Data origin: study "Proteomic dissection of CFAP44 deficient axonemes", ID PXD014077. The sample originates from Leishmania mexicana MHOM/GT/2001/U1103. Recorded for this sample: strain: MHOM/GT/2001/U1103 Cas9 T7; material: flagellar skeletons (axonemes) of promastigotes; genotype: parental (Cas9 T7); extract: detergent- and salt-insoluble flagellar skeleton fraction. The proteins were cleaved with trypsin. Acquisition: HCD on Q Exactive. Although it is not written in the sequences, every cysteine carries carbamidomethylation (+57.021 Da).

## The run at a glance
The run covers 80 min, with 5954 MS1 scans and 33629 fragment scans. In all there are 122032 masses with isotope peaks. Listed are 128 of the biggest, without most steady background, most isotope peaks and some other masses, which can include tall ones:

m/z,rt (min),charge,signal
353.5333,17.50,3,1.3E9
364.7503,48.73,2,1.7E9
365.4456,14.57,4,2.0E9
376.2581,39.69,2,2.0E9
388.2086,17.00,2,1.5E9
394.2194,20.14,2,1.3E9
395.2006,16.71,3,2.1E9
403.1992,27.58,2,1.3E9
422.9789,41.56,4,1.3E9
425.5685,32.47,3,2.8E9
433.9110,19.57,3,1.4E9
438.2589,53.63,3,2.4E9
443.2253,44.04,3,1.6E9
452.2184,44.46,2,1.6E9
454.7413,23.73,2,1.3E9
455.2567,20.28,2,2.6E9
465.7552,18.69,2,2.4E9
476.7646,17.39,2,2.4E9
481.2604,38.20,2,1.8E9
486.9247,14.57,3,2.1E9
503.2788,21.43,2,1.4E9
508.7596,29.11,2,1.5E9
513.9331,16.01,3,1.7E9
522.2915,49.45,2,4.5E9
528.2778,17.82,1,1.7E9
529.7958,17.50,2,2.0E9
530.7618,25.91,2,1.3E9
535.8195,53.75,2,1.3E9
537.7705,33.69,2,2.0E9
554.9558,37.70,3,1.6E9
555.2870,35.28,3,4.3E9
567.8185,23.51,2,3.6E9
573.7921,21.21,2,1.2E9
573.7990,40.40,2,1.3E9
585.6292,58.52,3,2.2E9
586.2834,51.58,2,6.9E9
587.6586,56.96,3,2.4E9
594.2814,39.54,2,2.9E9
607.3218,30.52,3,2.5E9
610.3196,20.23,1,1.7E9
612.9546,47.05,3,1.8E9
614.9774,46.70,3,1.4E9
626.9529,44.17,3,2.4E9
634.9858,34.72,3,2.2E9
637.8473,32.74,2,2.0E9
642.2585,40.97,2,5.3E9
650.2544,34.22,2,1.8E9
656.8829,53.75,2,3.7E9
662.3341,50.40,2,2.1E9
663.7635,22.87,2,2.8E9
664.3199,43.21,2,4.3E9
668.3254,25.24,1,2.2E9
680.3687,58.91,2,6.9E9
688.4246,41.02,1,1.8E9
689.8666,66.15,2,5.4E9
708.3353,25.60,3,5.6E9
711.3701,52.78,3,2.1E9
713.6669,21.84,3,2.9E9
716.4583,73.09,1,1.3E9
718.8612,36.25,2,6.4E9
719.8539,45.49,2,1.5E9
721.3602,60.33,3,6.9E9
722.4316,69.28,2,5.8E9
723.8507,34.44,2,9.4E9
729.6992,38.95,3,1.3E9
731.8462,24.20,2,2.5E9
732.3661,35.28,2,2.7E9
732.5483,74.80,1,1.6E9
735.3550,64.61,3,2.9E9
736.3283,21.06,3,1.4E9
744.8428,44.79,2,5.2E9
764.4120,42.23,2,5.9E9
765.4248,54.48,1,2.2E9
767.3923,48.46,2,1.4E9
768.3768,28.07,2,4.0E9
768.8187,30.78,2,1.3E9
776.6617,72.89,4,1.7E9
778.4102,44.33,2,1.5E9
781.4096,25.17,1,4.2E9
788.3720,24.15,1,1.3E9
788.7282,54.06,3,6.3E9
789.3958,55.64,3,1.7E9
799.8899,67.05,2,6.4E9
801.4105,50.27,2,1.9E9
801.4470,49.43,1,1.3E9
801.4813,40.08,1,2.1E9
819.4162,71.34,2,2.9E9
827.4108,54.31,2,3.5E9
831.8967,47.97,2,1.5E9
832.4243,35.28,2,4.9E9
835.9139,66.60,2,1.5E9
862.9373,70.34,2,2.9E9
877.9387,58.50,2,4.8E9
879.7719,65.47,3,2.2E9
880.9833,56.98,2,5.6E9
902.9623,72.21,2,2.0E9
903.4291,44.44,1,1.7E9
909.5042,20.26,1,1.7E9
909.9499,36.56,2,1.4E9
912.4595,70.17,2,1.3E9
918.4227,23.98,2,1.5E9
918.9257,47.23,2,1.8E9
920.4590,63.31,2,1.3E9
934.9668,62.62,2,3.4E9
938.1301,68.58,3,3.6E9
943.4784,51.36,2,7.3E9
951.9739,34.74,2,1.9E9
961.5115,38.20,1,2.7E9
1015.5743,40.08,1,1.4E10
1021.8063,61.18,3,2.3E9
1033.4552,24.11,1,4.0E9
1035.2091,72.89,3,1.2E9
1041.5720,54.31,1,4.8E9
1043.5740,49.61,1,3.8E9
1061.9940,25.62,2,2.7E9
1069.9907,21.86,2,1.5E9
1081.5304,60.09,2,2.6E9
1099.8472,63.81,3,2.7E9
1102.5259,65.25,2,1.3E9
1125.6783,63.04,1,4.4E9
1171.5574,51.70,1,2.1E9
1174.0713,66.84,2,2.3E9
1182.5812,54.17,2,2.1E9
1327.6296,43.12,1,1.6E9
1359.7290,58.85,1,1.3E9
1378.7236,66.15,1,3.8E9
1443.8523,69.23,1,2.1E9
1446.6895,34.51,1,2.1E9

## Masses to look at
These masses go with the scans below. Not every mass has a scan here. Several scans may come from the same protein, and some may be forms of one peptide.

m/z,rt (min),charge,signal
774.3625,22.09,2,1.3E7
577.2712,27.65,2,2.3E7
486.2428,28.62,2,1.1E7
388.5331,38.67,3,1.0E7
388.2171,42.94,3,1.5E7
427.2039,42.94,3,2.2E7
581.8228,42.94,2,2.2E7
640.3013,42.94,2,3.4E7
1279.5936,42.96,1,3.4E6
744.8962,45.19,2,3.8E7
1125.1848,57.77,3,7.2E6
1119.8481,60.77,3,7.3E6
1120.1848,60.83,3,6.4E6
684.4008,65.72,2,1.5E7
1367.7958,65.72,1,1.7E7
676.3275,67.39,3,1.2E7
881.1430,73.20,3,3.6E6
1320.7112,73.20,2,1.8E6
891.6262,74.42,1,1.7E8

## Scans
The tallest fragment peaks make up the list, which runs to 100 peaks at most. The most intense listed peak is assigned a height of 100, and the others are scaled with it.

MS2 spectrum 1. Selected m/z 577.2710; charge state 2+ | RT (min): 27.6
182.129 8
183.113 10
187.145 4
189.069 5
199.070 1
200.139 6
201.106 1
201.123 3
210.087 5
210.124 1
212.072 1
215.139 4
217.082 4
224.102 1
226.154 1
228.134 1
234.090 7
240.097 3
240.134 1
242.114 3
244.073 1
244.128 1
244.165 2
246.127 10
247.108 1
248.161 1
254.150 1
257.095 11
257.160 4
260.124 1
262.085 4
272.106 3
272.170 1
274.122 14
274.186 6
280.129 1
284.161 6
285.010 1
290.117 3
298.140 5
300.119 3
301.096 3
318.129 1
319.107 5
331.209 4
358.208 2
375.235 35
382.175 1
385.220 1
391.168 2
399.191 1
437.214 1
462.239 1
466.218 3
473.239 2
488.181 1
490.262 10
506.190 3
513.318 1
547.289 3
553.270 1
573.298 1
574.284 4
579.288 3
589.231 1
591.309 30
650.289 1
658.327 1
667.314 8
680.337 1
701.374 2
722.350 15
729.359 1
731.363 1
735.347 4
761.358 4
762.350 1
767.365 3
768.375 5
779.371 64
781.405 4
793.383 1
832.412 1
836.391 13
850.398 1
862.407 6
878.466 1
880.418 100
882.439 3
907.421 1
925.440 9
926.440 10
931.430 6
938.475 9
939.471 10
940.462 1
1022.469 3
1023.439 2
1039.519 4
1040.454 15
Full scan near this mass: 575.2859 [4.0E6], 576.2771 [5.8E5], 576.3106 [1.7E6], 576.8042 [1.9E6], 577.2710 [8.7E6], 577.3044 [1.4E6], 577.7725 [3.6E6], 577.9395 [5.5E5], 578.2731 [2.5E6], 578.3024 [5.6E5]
Candidate sequences:
1. LCTGMTDTVR (99%)
From: Dynein heavy chain, cytoplasmic (LMXM_25_0980, E9AXH6)
Fragment ions: {"183.113": "internal TV-H2O", "189.069": "internal GM", "199.070": "internal TD-H2O", "201.123": "internal TV", "217.082": "internal TD", "234.090": "internal CT-CO", "244.073": "internal CT-H2O", "246.127": "a2", "257.160": "y2-NH3", "262.085": "internal CT", "272.106": "internal TGM-H2O", "274.122": "b2", "274.186": "y2", "290.117": "internal TGM", "300.119": "internal TDT-H2O", "301.096": "internal CTG-H2O", "318.129": "internal TDT", "319.107": "internal CTG", "358.208": "y3-NH3", "375.235": "y3", "391.168": "internal TGMT", "473.239": "y4-NH3", "490.262": "y4", "573.298": "y5-H2O", "574.284": "y5-NH3", "591.309": "y5", "722.350": "y6", "761.358": "y7-H2O", "762.350": "y7-NH3", "779.371": "y7", "862.407": "y8-H2O", "880.418": "y8", "1040.454": "y9"}

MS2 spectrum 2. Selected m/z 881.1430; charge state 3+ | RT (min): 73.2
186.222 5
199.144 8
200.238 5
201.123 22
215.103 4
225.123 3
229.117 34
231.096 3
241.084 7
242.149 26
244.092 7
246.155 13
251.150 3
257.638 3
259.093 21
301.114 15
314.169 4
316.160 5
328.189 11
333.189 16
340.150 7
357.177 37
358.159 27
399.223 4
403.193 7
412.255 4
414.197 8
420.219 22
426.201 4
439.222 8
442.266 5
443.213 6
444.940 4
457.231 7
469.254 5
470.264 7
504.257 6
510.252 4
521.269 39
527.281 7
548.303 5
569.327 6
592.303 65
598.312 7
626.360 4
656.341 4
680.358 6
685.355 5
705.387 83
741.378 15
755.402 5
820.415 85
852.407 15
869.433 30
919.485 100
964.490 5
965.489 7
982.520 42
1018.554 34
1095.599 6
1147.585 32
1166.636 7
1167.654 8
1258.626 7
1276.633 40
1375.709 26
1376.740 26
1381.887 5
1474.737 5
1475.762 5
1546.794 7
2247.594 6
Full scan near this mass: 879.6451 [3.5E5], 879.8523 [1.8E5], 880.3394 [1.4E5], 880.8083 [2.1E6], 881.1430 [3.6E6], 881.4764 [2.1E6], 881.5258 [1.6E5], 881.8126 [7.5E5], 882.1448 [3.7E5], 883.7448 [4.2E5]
Candidate sequences:
1. LQDLVDANLLAVVEEVVDIATSSAR via the M+1 peak (99%)
From: Dynein heavy chain, cytoplasmic (LMXM_25_0980, E9AXH6)
Fragment ions: {"199.144": "internal VV", "201.123": "internal DL-CO", "215.103": "internal VD", "225.123": "b2-NH3", "229.117": "internal DL", "231.096": "internal EE-CO", "241.084": "internal EE-H2O", "242.149": "b2", "244.092": "internal QD", "246.155": "y2", "259.093": "internal EE", "301.114": "internal DAN", "314.169": "internal VVD", "316.160": "y3-NH3", "328.189": "internal DLV", "333.189": "y3", "340.150": "b3-NH3", "357.177": "b3", "358.159": "internal VEE", "399.223": "internal LVDA", "403.193": "y4-NH3", "412.255": "internal ANLL", "414.197": "internal DANL", "420.219": "y4", "442.266": "a4", "443.213": "internal DLVD", "457.231": "internal VVEE", "470.264": "b4", "521.269": "y5", "569.327": "b5", "592.303": "y6", "705.387": "y7", "755.402": "b7", "820.415": "y8", "852.407": "b8-NH3", "869.433": "b8", "919.485": "y9", "965.489": "b9-NH3", "982.520": "b9", "1018.554": "y10", "1095.599": "b10", "1147.585": "y11", "1166.636": "b11", "1258.626": "y12-H2O", "1276.633": "y12", "1375.709": "y13"}

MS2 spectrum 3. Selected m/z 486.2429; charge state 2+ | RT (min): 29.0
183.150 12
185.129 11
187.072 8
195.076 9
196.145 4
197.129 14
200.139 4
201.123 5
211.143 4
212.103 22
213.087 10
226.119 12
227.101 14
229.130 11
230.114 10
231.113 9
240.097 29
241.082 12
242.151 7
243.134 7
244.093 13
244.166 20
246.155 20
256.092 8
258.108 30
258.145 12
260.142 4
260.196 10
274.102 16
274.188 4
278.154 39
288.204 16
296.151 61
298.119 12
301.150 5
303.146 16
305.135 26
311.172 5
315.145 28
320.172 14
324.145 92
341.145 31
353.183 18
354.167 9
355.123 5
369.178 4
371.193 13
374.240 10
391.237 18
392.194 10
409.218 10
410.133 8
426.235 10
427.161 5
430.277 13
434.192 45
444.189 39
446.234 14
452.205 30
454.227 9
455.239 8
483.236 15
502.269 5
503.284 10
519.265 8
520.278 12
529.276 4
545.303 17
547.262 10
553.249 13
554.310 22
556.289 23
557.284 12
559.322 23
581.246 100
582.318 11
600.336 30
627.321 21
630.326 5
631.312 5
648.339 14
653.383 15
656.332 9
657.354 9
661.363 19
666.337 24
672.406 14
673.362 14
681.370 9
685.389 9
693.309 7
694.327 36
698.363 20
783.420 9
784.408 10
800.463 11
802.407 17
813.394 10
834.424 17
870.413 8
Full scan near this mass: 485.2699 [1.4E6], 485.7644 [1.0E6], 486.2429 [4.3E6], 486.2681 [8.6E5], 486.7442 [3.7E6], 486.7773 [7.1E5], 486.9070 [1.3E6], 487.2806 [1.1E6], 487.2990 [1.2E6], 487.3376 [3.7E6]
Candidate sequences:
1. HWQEIMK (99%)
From: Dynein heavy chain, cytoplasmic (LMXM_25_0980, E9AXH6)
Fragment ions: {"260.142": "y2-H2O", "278.154": "y2", "296.151": "a2", "324.145": "b2", "391.237": "y3", "434.192": "b3-H2O", "444.189": "internal WQE", "452.205": "b3", "502.269": "y4-H2O", "520.278": "y4", "553.249": "a4", "581.246": "b4", "630.326": "y5-H2O", "631.312": "y5-NH3", "648.339": "y5", "666.337": "a5", "694.327": "b5", "834.424": "y6"}
Further peaks fit a co-eluting peptide: QELPENLK/2 at m/z 485.76, with b2 258.108, y2 260.196, b3 371.193, y3 374.240, y4 503.284, y5 600.336

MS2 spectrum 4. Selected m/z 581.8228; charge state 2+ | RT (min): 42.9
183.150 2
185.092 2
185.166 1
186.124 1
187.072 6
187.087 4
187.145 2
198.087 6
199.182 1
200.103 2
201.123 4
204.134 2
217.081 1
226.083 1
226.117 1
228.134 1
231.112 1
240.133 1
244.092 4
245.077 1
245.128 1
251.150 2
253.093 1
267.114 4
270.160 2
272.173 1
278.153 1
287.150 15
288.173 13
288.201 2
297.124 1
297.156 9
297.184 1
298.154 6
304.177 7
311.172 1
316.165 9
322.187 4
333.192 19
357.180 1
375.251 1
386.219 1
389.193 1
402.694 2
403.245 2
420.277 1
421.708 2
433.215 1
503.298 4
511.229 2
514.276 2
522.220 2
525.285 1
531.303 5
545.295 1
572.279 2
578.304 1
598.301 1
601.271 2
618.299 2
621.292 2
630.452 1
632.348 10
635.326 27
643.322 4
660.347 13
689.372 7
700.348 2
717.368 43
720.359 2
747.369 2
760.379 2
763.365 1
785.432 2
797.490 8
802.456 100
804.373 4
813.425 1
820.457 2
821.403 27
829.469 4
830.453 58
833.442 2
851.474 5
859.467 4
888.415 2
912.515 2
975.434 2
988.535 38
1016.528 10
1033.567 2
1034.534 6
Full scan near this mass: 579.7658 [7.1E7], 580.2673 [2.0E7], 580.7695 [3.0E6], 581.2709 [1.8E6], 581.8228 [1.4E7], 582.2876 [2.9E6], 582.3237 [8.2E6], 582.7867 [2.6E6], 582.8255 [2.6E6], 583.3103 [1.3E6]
Candidate sequences:
1. FRVQEGLWK (99%)
From: Dynein heavy chain, cytoplasmic (LMXM_25_0980, E9AXH6)
Fragment ions: {"287.150": "b2-NH3", "304.177": "b2", "316.165": "y2-NH3", "333.192": "y2", "375.251": "a3", "386.219": "b3-NH3", "403.245": "b3", "503.298": "y4", "514.276": "b4-NH3", "531.303": "b4", "632.348": "a5", "643.322": "b5-NH3", "660.347": "b5", "689.372": "a6", "700.348": "b6-NH3", "717.368": "b6", "802.456": "a7", "813.425": "b7-NH3", "830.453": "b7", "859.467": "y7", "988.535": "a8", "1016.528": "b8"}
Further peaks fit a co-eluting peptide: EGGVWGQQFR/2 at m/z 582.29, with b2 187.072, b3 244.092, y2 322.187, y4 578.304, y5 635.326, y6 821.403

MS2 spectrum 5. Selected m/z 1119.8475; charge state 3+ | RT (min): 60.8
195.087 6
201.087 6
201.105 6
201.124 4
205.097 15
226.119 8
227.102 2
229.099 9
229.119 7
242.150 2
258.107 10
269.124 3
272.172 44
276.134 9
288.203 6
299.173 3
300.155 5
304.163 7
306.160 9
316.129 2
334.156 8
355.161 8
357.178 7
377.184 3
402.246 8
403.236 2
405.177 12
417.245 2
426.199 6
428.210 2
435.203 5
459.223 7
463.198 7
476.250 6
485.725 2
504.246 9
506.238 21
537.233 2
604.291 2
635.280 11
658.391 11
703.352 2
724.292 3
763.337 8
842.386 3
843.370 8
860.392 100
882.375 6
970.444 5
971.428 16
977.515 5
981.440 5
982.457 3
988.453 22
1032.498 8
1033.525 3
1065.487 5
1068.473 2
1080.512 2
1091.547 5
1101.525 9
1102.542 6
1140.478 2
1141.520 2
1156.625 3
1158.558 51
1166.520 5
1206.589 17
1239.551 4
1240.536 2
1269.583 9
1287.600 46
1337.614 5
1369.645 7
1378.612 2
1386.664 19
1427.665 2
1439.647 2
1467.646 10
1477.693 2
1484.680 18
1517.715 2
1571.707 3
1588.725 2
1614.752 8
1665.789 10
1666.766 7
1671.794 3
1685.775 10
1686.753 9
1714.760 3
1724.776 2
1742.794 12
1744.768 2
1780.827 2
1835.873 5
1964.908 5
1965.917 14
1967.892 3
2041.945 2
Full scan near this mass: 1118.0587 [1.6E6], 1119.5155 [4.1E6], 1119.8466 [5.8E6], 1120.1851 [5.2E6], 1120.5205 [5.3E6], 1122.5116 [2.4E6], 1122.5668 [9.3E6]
Candidate sequences:
1. FGAEVVAFRNDYDSN[Deamidated]GPMVEGLQPQEAMER (55%)
2. FGAEVVAFRNDYDSNGPMVEGLQPQEAMER via the M+1 peak (35%)
A deamidated peptide is hard to tell from a heavier isotope of the unmodified one.
From: Dynein heavy chain, cytoplasmic (LMXM_25_0980, E9AXH6)
Fragment ions under the best match: {"201.087": "internal AE", "201.105": "internal PM-CO", "201.124": "internal EV-CO", "205.097": "b2", "226.119": "internal QP", "229.099": "internal PM", "229.119": "internal EV", "242.150": "internal LQ", "258.107": "internal QE", "276.134": "b3", "299.173": "internal GLQ", "300.155": "internal AEV", "304.163": "y2", "355.161": "internal PQE", "357.178": "internal GAEV", "377.184": "a4", "405.177": "b4", "426.199": "internal PQEA", "435.203": "y3", "476.250": "a5", "485.725": "y8-H2O++", "504.246": "b5", "506.238": "y4", "635.280": "y5", "763.337": "y6", "842.386": "y7-H2O", "843.370": "y7-NH3", "860.392": "y7", "970.444": "y8-H2O", "971.428": "y8-NH3", "977.515": "b9", "988.453": "y8", "1091.547": "b10", "1101.525": "y9", "1141.520": "y10-NH3", "1158.558": "y10", "1206.589": "b11", "1269.583": "y11-H2O", "1287.600": "y11", "1369.645": "b12", "1386.664": "y12", "1467.646": "b13-NH3", "1484.680": "b13", "1517.715": "y13", "1571.707": "b14", "1614.752": "y14", "1671.794": "y15", "1686.753": "b15"}

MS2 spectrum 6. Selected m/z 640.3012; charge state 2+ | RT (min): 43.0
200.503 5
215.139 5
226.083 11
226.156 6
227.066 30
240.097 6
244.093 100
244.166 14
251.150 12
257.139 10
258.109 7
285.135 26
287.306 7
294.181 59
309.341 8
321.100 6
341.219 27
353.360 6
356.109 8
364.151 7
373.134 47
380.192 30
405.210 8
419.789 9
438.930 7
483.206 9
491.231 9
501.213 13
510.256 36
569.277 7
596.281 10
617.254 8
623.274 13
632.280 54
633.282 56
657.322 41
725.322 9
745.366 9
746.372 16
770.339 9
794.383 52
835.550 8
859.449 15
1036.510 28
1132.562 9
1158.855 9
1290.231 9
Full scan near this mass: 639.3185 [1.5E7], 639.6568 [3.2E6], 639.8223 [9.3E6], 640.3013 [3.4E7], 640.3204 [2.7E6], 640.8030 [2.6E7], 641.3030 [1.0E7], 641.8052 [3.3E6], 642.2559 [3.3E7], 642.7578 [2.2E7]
Candidate sequences:
1. DQELHFSEFK (99%)
From: Dynein heavy chain, cytoplasmic (LMXM_25_0980, E9AXH6)
Fragment ions: {"226.083": "b2-H2O", "227.066": "b2-NH3", "240.097": "internal QE-H2O", "244.093": "b2", "251.150": "internal LH", "257.139": "internal HF-CO", "258.109": "internal QE", "285.135": "internal HF", "294.181": "y2", "356.109": "b3-NH3", "364.151": "internal FSE", "373.134": "b3", "380.192": "internal ELH", "405.210": "y3-H2O", "501.213": "internal HFSE", "510.256": "y4", "623.274": "b5", "657.322": "y5", "770.339": "b6", "794.383": "y6", "1036.510": "y8"}

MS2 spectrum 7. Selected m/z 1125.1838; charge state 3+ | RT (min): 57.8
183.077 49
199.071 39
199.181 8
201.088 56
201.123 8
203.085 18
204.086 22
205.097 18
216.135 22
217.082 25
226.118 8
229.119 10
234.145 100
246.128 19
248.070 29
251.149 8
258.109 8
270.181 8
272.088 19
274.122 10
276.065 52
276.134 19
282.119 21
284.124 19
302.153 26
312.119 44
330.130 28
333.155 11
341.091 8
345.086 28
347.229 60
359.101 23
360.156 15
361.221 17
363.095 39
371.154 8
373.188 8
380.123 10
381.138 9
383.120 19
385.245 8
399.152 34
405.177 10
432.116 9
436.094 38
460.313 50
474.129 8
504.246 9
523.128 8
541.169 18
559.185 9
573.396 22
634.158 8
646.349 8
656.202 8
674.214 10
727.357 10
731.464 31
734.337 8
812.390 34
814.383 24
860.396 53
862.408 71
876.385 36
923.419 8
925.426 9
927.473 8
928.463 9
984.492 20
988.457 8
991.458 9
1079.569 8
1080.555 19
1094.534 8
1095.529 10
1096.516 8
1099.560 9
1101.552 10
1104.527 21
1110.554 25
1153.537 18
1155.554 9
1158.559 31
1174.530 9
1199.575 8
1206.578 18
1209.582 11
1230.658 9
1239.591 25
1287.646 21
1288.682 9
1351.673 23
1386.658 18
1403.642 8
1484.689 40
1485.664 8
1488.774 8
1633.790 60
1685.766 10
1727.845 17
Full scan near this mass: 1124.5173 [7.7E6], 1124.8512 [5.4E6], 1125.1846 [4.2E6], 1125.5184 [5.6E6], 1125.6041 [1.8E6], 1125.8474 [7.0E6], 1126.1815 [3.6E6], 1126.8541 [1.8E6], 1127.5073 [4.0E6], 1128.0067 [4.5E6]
Candidate sequences:
1. FGAEVVAFRNDYDSNGPM[Oxidation]VEGLQPQEAMER via the M+1 peak (85%)
2. FGAEVVAFRNDYDSN[Deamidated]GPM[Oxidation]VEGLQPQEAMER (5%)
A deamidated peptide is hard to tell from a heavier isotope of the unmodified one.
From: Dynein heavy chain, cytoplasmic (LMXM_25_0980, E9AXH6)
Fragment ions under the best match: {"205.097": "b2", "276.134": "b3", "405.177": "b4", "504.246": "b5", "734.337": "b13-NH3++", "860.396": "y7", "988.457": "y8", "1101.552": "y9", "1158.559": "y10", "1206.578": "b11", "1386.658": "y12", "1484.689": "b13", "1685.766": "b15"}

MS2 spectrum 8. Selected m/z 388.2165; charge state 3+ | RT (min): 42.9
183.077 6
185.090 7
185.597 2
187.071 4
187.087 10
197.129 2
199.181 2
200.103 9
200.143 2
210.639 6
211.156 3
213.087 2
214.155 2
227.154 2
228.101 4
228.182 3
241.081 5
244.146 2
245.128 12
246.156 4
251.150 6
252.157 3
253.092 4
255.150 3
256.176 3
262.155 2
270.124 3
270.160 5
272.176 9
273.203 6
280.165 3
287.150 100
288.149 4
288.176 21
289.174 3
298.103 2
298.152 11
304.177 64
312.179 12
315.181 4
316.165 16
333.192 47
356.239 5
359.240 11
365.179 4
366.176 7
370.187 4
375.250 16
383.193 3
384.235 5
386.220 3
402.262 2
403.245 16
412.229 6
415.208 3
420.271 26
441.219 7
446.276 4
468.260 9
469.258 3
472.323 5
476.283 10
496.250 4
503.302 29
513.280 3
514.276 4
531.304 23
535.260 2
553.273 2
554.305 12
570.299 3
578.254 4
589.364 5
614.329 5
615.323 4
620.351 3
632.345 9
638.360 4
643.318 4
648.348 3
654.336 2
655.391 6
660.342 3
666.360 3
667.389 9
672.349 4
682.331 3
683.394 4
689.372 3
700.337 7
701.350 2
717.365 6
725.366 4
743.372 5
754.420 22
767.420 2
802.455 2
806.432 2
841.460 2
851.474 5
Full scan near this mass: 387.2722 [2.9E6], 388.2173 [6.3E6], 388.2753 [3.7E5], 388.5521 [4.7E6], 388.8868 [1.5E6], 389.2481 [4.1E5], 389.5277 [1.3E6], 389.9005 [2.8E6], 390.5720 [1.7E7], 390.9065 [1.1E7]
Same neutral mass as scan 4, at another charge and at about the same time. The peaks in common include scan 4's b2, b3, b4, b5, b6, y2 and y4.
Candidate sequences:
1. FRVQEGLWK (99%)
From: Dynein heavy chain, cytoplasmic (LMXM_25_0980, E9AXH6)
Fragment ions: {"187.071": "internal EG", "228.182": "internal RV-CO", "252.157": "y4++", "256.176": "internal RV", "287.150": "b2-NH3", "304.177": "b2", "315.181": "y2-H2O", "316.165": "y2-NH3", "333.192": "y2", "375.250": "a3", "384.235": "internal RVQ", "386.220": "b3-NH3", "403.245": "b3", "446.276": "y3", "503.302": "y4", "513.280": "internal RVQE", "514.276": "b4-NH3", "531.304": "b4", "614.329": "y5-H2O", "615.323": "y5-NH3", "632.345": "y5", "643.318": "b5-NH3", "660.342": "b5", "689.372": "a6", "700.337": "b6-NH3", "717.365": "b6", "743.372": "y6-NH3", "841.460": "y7-H2O"}
Further peaks fit a co-eluting peptide: IHDPDLLLAR/3 at m/z 388.22, with y2 246.156, b2 251.150, y3 359.240, b3 366.176, y4 472.323, b5 578.254

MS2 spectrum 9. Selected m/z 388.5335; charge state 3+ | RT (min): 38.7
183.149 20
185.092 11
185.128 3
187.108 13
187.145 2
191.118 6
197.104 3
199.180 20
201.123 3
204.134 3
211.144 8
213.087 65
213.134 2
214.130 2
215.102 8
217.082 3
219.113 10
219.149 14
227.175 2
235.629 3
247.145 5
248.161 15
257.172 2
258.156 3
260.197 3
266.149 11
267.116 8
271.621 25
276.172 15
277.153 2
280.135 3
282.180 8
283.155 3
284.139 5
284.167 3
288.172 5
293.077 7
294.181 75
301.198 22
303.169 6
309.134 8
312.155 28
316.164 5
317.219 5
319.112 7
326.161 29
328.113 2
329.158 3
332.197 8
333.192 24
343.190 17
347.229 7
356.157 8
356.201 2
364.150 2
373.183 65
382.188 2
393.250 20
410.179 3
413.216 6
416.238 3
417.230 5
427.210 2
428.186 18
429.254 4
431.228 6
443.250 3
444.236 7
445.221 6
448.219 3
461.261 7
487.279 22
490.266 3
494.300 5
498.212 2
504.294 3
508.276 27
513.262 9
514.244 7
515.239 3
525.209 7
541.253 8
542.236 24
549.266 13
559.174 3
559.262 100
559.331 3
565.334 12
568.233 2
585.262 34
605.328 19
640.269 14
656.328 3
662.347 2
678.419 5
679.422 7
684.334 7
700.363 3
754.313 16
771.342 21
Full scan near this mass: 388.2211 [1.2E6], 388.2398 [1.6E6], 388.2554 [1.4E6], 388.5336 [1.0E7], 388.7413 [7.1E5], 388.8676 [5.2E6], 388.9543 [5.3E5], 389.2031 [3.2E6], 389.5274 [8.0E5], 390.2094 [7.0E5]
Candidate sequences:
1. WRTDPDVFK (99%)
From: Dynein heavy chain, cytoplasmic (LMXM_25_0980, E9AXH6)
Fragment ions: {"271.621": "b4-NH3++", "276.172": "y2-H2O", "277.153": "y2-NH3", "280.135": "b4++", "294.181": "y2", "303.169": "y5++", "312.155": "internal PDV", "326.161": "b2-NH3", "328.113": "internal DPD", "343.190": "b2", "373.183": "internal RTD", "393.250": "y3", "416.238": "a3", "427.210": "b3-NH3", "444.236": "b3", "490.266": "y4-H2O", "508.276": "y4", "541.253": "b4-H2O", "542.236": "b4-NH3", "559.262": "b4", "605.328": "y5", "754.313": "b6-NH3", "771.342": "b6"}

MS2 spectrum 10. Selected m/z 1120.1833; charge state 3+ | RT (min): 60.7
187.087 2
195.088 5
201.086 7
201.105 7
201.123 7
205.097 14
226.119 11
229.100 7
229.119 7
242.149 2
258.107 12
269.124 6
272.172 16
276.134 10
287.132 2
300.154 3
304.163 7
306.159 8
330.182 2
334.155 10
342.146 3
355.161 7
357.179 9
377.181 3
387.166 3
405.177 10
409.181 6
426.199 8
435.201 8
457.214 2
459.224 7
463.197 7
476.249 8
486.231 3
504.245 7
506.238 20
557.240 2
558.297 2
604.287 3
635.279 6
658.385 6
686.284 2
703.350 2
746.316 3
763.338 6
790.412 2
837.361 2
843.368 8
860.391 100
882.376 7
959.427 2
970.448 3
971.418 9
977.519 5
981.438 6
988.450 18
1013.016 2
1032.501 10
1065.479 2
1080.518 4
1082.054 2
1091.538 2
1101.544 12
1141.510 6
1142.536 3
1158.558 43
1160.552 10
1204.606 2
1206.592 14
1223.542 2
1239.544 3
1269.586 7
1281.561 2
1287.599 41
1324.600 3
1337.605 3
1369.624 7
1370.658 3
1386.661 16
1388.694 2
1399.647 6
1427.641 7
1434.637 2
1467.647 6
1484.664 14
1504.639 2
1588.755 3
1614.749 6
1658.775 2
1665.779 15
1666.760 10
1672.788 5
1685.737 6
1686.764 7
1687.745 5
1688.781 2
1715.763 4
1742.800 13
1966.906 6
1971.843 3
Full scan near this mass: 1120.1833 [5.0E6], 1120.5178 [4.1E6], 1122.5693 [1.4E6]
Candidate sequences:
1. FGAEVVAFRNDYDSN[Deamidated]GPMVEGLQPQEAMER via the M+1 peak (85%)
From: Dynein heavy chain, cytoplasmic (LMXM_25_0980, E9AXH6)
Fragment ions: {"187.087": "b2-H2O", "201.086": "internal AE", "201.105": "internal PM-CO", "201.123": "internal EV-CO", "205.097": "b2", "226.119": "internal QP", "229.100": "internal PM", "229.119": "internal EV", "242.149": "internal LQ", "258.107": "internal QE", "276.134": "b3", "287.132": "y2-NH3", "300.154": "internal AEV", "304.163": "y2", "355.161": "internal PQE", "357.179": "internal GAEV", "377.181": "a4", "387.166": "b4-H2O", "405.177": "b4", "426.199": "internal PQEA", "435.201": "y3", "457.214": "internal PMVE", "476.249": "a5", "486.231": "b5-H2O", "504.245": "b5", "506.238": "y4", "557.240": "internal PQEAM", "635.279": "y5", "686.284": "internal PQEAME", "746.316": "y6-NH3", "763.338": "y6", "843.368": "y7-NH3", "860.391": "y7", "970.448": "y8-H2O", "971.418": "y8-NH3", "977.519": "b9", "988.450": "y8", "1101.544": "y9", "1158.558": "y10", "1206.592": "b11", "1269.586": "y11-H2O", "1287.599": "y11", "1369.624": "y12-NH3", "1386.661": "y12", "1427.641": "y25++", "1467.647": "b13-NH3", "1484.664": "b13", "1614.749": "y14", "1971.843": "b18"}

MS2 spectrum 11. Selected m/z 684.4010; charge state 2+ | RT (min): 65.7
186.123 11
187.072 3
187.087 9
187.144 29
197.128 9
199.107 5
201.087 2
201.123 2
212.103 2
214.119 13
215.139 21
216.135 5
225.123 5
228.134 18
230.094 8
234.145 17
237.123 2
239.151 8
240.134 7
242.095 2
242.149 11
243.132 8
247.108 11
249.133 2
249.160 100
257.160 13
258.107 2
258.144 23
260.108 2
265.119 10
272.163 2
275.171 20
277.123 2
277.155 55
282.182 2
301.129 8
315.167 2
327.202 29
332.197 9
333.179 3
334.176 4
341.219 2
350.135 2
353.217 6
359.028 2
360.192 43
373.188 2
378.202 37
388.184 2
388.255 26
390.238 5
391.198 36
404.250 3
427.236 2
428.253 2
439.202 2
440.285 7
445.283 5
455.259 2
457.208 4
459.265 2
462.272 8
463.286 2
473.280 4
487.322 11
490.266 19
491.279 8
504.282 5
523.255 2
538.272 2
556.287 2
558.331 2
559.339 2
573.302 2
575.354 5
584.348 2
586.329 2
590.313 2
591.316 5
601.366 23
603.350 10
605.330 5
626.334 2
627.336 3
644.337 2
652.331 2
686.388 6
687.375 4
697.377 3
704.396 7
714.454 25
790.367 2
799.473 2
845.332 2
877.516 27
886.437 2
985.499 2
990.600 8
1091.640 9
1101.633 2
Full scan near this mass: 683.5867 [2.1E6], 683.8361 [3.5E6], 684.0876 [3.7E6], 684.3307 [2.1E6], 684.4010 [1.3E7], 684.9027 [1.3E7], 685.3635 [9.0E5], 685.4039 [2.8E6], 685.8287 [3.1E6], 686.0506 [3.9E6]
Candidate sequences:
1. LYTLYINVLQK (99%)
From: Dynein heavy chain, cytoplasmic (LMXM_25_0980, E9AXH6)
Fragment ions: {"186.123": "internal NV-CO", "187.144": "internal TL-CO", "197.128": "internal TL-H2O", "214.119": "internal NV", "215.139": "internal TL", "228.134": "internal IN", "237.123": "internal YT-CO", "242.149": "internal LQ", "247.108": "internal YT-H2O", "249.160": "a2", "257.160": "y2-H2O", "258.144": "y2-NH3", "265.119": "internal YT", "275.171": "y2", "277.155": "b2", "327.202": "internal INV", "341.219": "internal VLQ", "360.192": "b3-H2O", "378.202": "b3", "388.255": "y3", "390.238": "internal LYI", "391.198": "internal YIN", "440.285": "internal INVL", "455.259": "internal NVLQ", "473.280": "b4-H2O", "487.322": "y4", "490.266": "internal YINV", "491.279": "b4", "504.282": "internal LYIN", "584.348": "y5-NH3", "601.366": "y5", "714.454": "y6", "877.516": "y7", "990.600": "y8", "1091.640": "y9"}

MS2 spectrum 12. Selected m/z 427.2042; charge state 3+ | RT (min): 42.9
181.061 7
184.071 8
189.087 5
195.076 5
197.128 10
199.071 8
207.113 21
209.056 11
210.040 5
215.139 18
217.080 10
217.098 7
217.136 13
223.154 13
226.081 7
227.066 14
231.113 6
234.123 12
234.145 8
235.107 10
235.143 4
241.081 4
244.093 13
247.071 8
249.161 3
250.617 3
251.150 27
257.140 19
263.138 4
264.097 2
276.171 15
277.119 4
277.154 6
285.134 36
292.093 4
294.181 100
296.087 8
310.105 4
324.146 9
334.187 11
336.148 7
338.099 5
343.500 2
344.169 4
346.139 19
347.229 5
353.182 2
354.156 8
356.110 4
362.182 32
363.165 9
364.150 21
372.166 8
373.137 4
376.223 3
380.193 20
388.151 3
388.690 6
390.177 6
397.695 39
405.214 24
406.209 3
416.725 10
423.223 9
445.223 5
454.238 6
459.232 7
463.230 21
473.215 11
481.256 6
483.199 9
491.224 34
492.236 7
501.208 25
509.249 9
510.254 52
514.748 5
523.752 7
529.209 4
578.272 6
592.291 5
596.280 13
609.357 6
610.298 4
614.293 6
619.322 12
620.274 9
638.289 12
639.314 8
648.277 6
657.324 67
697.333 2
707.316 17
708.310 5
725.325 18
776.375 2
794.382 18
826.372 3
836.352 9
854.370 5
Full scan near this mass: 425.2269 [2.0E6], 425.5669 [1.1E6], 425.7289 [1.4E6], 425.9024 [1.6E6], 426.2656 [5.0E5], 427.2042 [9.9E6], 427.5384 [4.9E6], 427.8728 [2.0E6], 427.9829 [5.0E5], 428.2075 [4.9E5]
The same neutral mass as scan 6, in a different charge state and at about the same time. Shared peaks include that scan's b2, b3, y2, y4, y5 and y6.
Candidate sequences:
1. DQELHFSEFK (99%)
From: Dynein heavy chain, cytoplasmic (LMXM_25_0980, E9AXH6)
Fragment ions: {"226.081": "b2-H2O", "227.066": "b2-NH3", "244.093": "b2", "276.171": "y2-H2O", "277.154": "y2-NH3", "294.181": "y2", "346.139": "internal FSE-H2O", "354.156": "internal HFS-H2O", "356.110": "b3-NH3", "362.182": "internal ELH-H2O", "364.150": "internal FSE", "372.166": "internal HFS", "373.137": "b3", "380.193": "internal ELH", "388.690": "y6-H2O++", "397.695": "y6++", "405.214": "y3-H2O", "423.223": "y3", "454.238": "y7++", "501.208": "internal HFSE", "510.254": "y4", "639.314": "y5-H2O", "657.324": "y5", "776.375": "y6-H2O", "794.382": "y6"}

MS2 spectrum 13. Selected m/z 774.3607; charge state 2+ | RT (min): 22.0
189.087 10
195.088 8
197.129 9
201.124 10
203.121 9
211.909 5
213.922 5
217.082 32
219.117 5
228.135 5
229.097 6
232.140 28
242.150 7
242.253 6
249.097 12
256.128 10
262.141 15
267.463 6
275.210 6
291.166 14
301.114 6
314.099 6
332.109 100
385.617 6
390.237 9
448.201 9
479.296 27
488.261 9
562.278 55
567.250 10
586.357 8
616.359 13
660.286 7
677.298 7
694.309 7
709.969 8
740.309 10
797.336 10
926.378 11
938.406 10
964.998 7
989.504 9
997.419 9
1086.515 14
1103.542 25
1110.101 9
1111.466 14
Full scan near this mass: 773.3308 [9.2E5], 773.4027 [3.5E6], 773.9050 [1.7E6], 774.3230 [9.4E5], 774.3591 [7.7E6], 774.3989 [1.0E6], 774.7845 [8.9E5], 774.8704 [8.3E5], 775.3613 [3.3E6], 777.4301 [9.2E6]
Candidate sequences:
1. TDDINNMQHGFKK (90%)
From: Dynein heavy chain, cytoplasmic (LMXM_25_0980, E9AXH6)
Fragment ions: {"189.087": "a2", "217.082": "b2", "275.210": "y2", "314.099": "b3-H2O", "332.109": "b3", "479.296": "y4", "616.359": "y5", "989.504": "y8", "1086.515": "y9-NH3", "1103.542": "y9"}

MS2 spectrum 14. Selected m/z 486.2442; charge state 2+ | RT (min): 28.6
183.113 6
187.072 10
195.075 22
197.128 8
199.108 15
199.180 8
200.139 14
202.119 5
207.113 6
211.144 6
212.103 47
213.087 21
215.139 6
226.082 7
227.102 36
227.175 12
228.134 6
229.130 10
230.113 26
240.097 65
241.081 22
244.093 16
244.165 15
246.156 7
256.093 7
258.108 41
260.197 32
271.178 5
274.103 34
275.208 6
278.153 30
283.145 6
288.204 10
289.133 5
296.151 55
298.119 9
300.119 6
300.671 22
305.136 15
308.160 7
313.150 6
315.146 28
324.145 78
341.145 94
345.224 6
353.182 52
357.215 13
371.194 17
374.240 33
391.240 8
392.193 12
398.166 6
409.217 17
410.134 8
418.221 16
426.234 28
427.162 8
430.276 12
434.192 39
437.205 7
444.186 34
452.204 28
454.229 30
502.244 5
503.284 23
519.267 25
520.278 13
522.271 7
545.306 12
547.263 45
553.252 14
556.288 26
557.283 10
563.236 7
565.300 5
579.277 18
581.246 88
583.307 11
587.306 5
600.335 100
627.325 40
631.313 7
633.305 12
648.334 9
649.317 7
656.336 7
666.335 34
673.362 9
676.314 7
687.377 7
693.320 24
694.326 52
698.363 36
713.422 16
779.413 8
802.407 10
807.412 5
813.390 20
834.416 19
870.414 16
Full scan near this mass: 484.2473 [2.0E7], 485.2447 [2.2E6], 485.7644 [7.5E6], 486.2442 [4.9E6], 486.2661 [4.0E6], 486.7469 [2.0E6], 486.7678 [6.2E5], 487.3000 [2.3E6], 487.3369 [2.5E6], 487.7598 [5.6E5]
The same precursor as scan 3 and at about the same time. The peaks in common include that scan's b3, b4, b5, y2, y3, y4, y5 and y6.
Candidate sequences:
1. HWQEIMK (99%)
From: Dynein heavy chain, cytoplasmic (LMXM_25_0980, E9AXH6)
Fragment ions: {"278.153": "y2", "296.151": "a2", "324.145": "b2", "391.240": "y3", "434.192": "b3-H2O", "444.186": "internal WQE", "452.204": "b3", "520.278": "y4", "553.252": "a4", "563.236": "b4-H2O", "581.246": "b4", "631.313": "y5-NH3", "648.334": "y5", "666.335": "a5", "676.314": "b5-H2O", "694.326": "b5", "834.416": "y6"}
Further peaks fit a co-eluting peptide: QELPENLK/2 at m/z 485.76, with b2 258.108, y2 260.197, b3 371.194, y3 374.240, y4 503.284, y5 600.335, y6 713.422

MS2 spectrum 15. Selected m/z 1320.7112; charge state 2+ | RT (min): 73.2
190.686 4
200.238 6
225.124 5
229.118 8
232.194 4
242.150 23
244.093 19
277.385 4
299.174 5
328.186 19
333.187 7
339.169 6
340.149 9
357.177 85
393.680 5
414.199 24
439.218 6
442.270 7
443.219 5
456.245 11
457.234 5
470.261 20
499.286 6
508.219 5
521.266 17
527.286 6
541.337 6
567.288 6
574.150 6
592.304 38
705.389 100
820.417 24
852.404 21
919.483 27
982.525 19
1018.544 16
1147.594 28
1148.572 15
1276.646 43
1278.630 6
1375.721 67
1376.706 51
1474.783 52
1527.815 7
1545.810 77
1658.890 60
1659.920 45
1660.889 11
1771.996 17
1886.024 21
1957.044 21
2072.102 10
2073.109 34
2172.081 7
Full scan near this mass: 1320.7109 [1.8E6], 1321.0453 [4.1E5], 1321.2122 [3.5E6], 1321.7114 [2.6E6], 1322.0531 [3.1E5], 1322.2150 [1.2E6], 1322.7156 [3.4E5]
Candidate sequences:
1. LQDLVDANLLAVVEEVVDIATSSAR (99%)
From: Dynein heavy chain, cytoplasmic (LMXM_25_0980, E9AXH6)
Fragment ions: {"225.124": "b2-NH3", "229.118": "internal DL", "242.150": "b2", "244.093": "internal QD", "328.186": "internal DLV", "333.187": "y3", "339.169": "b3-H2O", "340.149": "b3-NH3", "357.177": "b3", "414.199": "internal DANL", "456.245": "internal QDLV", "470.261": "b4", "521.266": "y5", "592.304": "y6", "705.389": "y7", "820.417": "y8", "852.404": "b8-NH3", "919.483": "y9", "982.525": "b9", "1018.544": "y10", "1147.594": "y11", "1276.646": "y12", "1375.721": "y13", "1474.783": "y14", "1527.815": "y15-H2O", "1545.810": "y15", "1658.890": "y16", "1771.996": "y17", "1886.024": "y18", "1957.044": "y19", "2072.102": "y20"}

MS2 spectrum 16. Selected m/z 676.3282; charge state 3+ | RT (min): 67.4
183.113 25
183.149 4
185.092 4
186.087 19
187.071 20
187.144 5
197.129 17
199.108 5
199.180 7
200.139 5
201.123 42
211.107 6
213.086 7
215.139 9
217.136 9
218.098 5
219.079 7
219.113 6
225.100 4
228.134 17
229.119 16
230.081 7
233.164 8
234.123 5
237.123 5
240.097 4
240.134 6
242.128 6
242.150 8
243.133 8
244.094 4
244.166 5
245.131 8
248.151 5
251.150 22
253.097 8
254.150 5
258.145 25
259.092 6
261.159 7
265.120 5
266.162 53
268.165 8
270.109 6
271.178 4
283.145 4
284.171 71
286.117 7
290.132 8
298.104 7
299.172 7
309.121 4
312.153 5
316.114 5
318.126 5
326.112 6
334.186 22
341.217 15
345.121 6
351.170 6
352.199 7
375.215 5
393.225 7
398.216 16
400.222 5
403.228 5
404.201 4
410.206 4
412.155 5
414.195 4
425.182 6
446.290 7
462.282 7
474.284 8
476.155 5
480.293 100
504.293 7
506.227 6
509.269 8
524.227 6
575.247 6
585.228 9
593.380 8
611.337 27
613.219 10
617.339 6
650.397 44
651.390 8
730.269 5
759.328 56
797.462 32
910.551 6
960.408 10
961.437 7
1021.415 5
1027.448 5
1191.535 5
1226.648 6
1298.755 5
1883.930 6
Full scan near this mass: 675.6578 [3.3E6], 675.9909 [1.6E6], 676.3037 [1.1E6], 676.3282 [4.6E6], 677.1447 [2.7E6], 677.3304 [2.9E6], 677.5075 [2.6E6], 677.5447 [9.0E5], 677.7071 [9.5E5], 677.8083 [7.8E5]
Candidate sequences:
1. WMTYM[Oxidation]AGEELFGLPVHK via the M+2 peak (85%)
From: Dynein heavy chain, cytoplasmic (LMXM_25_0980, E9AXH6)
Fragment ions: {"266.162": "y2-H2O", "268.165": "internal GLP", "284.171": "y2", "290.132": "a2", "298.104": "internal GEE-H2O", "316.114": "internal GEE", "318.126": "b2", "334.186": "internal PVH", "412.155": "internal TYM[Oxidation]", "462.282": "y4-H2O", "480.293": "y4", "593.380": "y5", "650.397": "y6", "797.462": "y7", "910.551": "y8"}

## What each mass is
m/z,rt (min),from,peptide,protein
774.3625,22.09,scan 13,TDDINNMQHGFKK,"Dynein heavy chain, cytoplasmic (E9AXH6)"
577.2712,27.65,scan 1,LCTGMTDTVR,"Dynein heavy chain, cytoplasmic (E9AXH6)"
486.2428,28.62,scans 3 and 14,HWQEIMK,"Dynein heavy chain, cytoplasmic (E9AXH6)"
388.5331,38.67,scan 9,WRTDPDVFK,"Dynein heavy chain, cytoplasmic (E9AXH6)"
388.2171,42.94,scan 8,FRVQEGLWK,"Dynein heavy chain, cytoplasmic (E9AXH6)"
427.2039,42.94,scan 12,DQELHFSEFK,"Dynein heavy chain, cytoplasmic (E9AXH6)"
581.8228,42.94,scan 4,FRVQEGLWK,"Dynein heavy chain, cytoplasmic (E9AXH6)"
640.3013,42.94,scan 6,DQELHFSEFK,"Dynein heavy chain, cytoplasmic (E9AXH6)"
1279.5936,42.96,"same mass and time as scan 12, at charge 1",DQELHFSEFK,"Dynein heavy chain, cytoplasmic (E9AXH6)"
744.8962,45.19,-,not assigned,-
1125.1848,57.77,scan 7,FGAEVVAFRNDYDSNGPM[Oxidation]VEGLQPQEAMER via the M+1 peak,"Dynein heavy chain, cytoplasmic (E9AXH6)"
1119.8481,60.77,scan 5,FGAEVVAFRNDYDSN[Deamidated]GPMVEGLQPQEAMER (uncertain),"Dynein heavy chain, cytoplasmic (E9AXH6)"
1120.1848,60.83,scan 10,FGAEVVAFRNDYDSN[Deamidated]GPMVEGLQPQEAMER via the M+1 peak,"Dynein heavy chain, cytoplasmic (E9AXH6)"
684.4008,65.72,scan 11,LYTLYINVLQK,"Dynein heavy chain, cytoplasmic (E9AXH6)"
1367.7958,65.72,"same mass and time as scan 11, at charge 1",LYTLYINVLQK,"Dynein heavy chain, cytoplasmic (E9AXH6)"
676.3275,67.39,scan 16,WMTYM[Oxidation]AGEELFGLPVHK via the M+2 peak,"Dynein heavy chain, cytoplasmic (E9AXH6)"
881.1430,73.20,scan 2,LQDLVDANLLAVVEEVVDIATSSAR via the M+1 peak,"Dynein heavy chain, cytoplasmic (E9AXH6)"
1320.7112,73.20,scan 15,LQDLVDANLLAVVEEVVDIATSSAR,"Dynein heavy chain, cytoplasmic (E9AXH6)"
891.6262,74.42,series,"likely a PEG-type polymer or detergent, in a series with steps of C2H4O",-

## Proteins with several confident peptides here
- Scans 1, 2, 3, 4, 5, 6, 7, 8, 9, 10, 11, 12, 13, 14, 15 and 16: 10 peptides of Dynein heavy chain, cytoplasmic (LMXM_25_0980, E9AXH6). These scans cover residues 1285-1297, 1306-1335, 1350-1366, 1383-1393, 1463-1469, 1475-1508, 1516-1534 and 1767-1776 of its 4702 residues.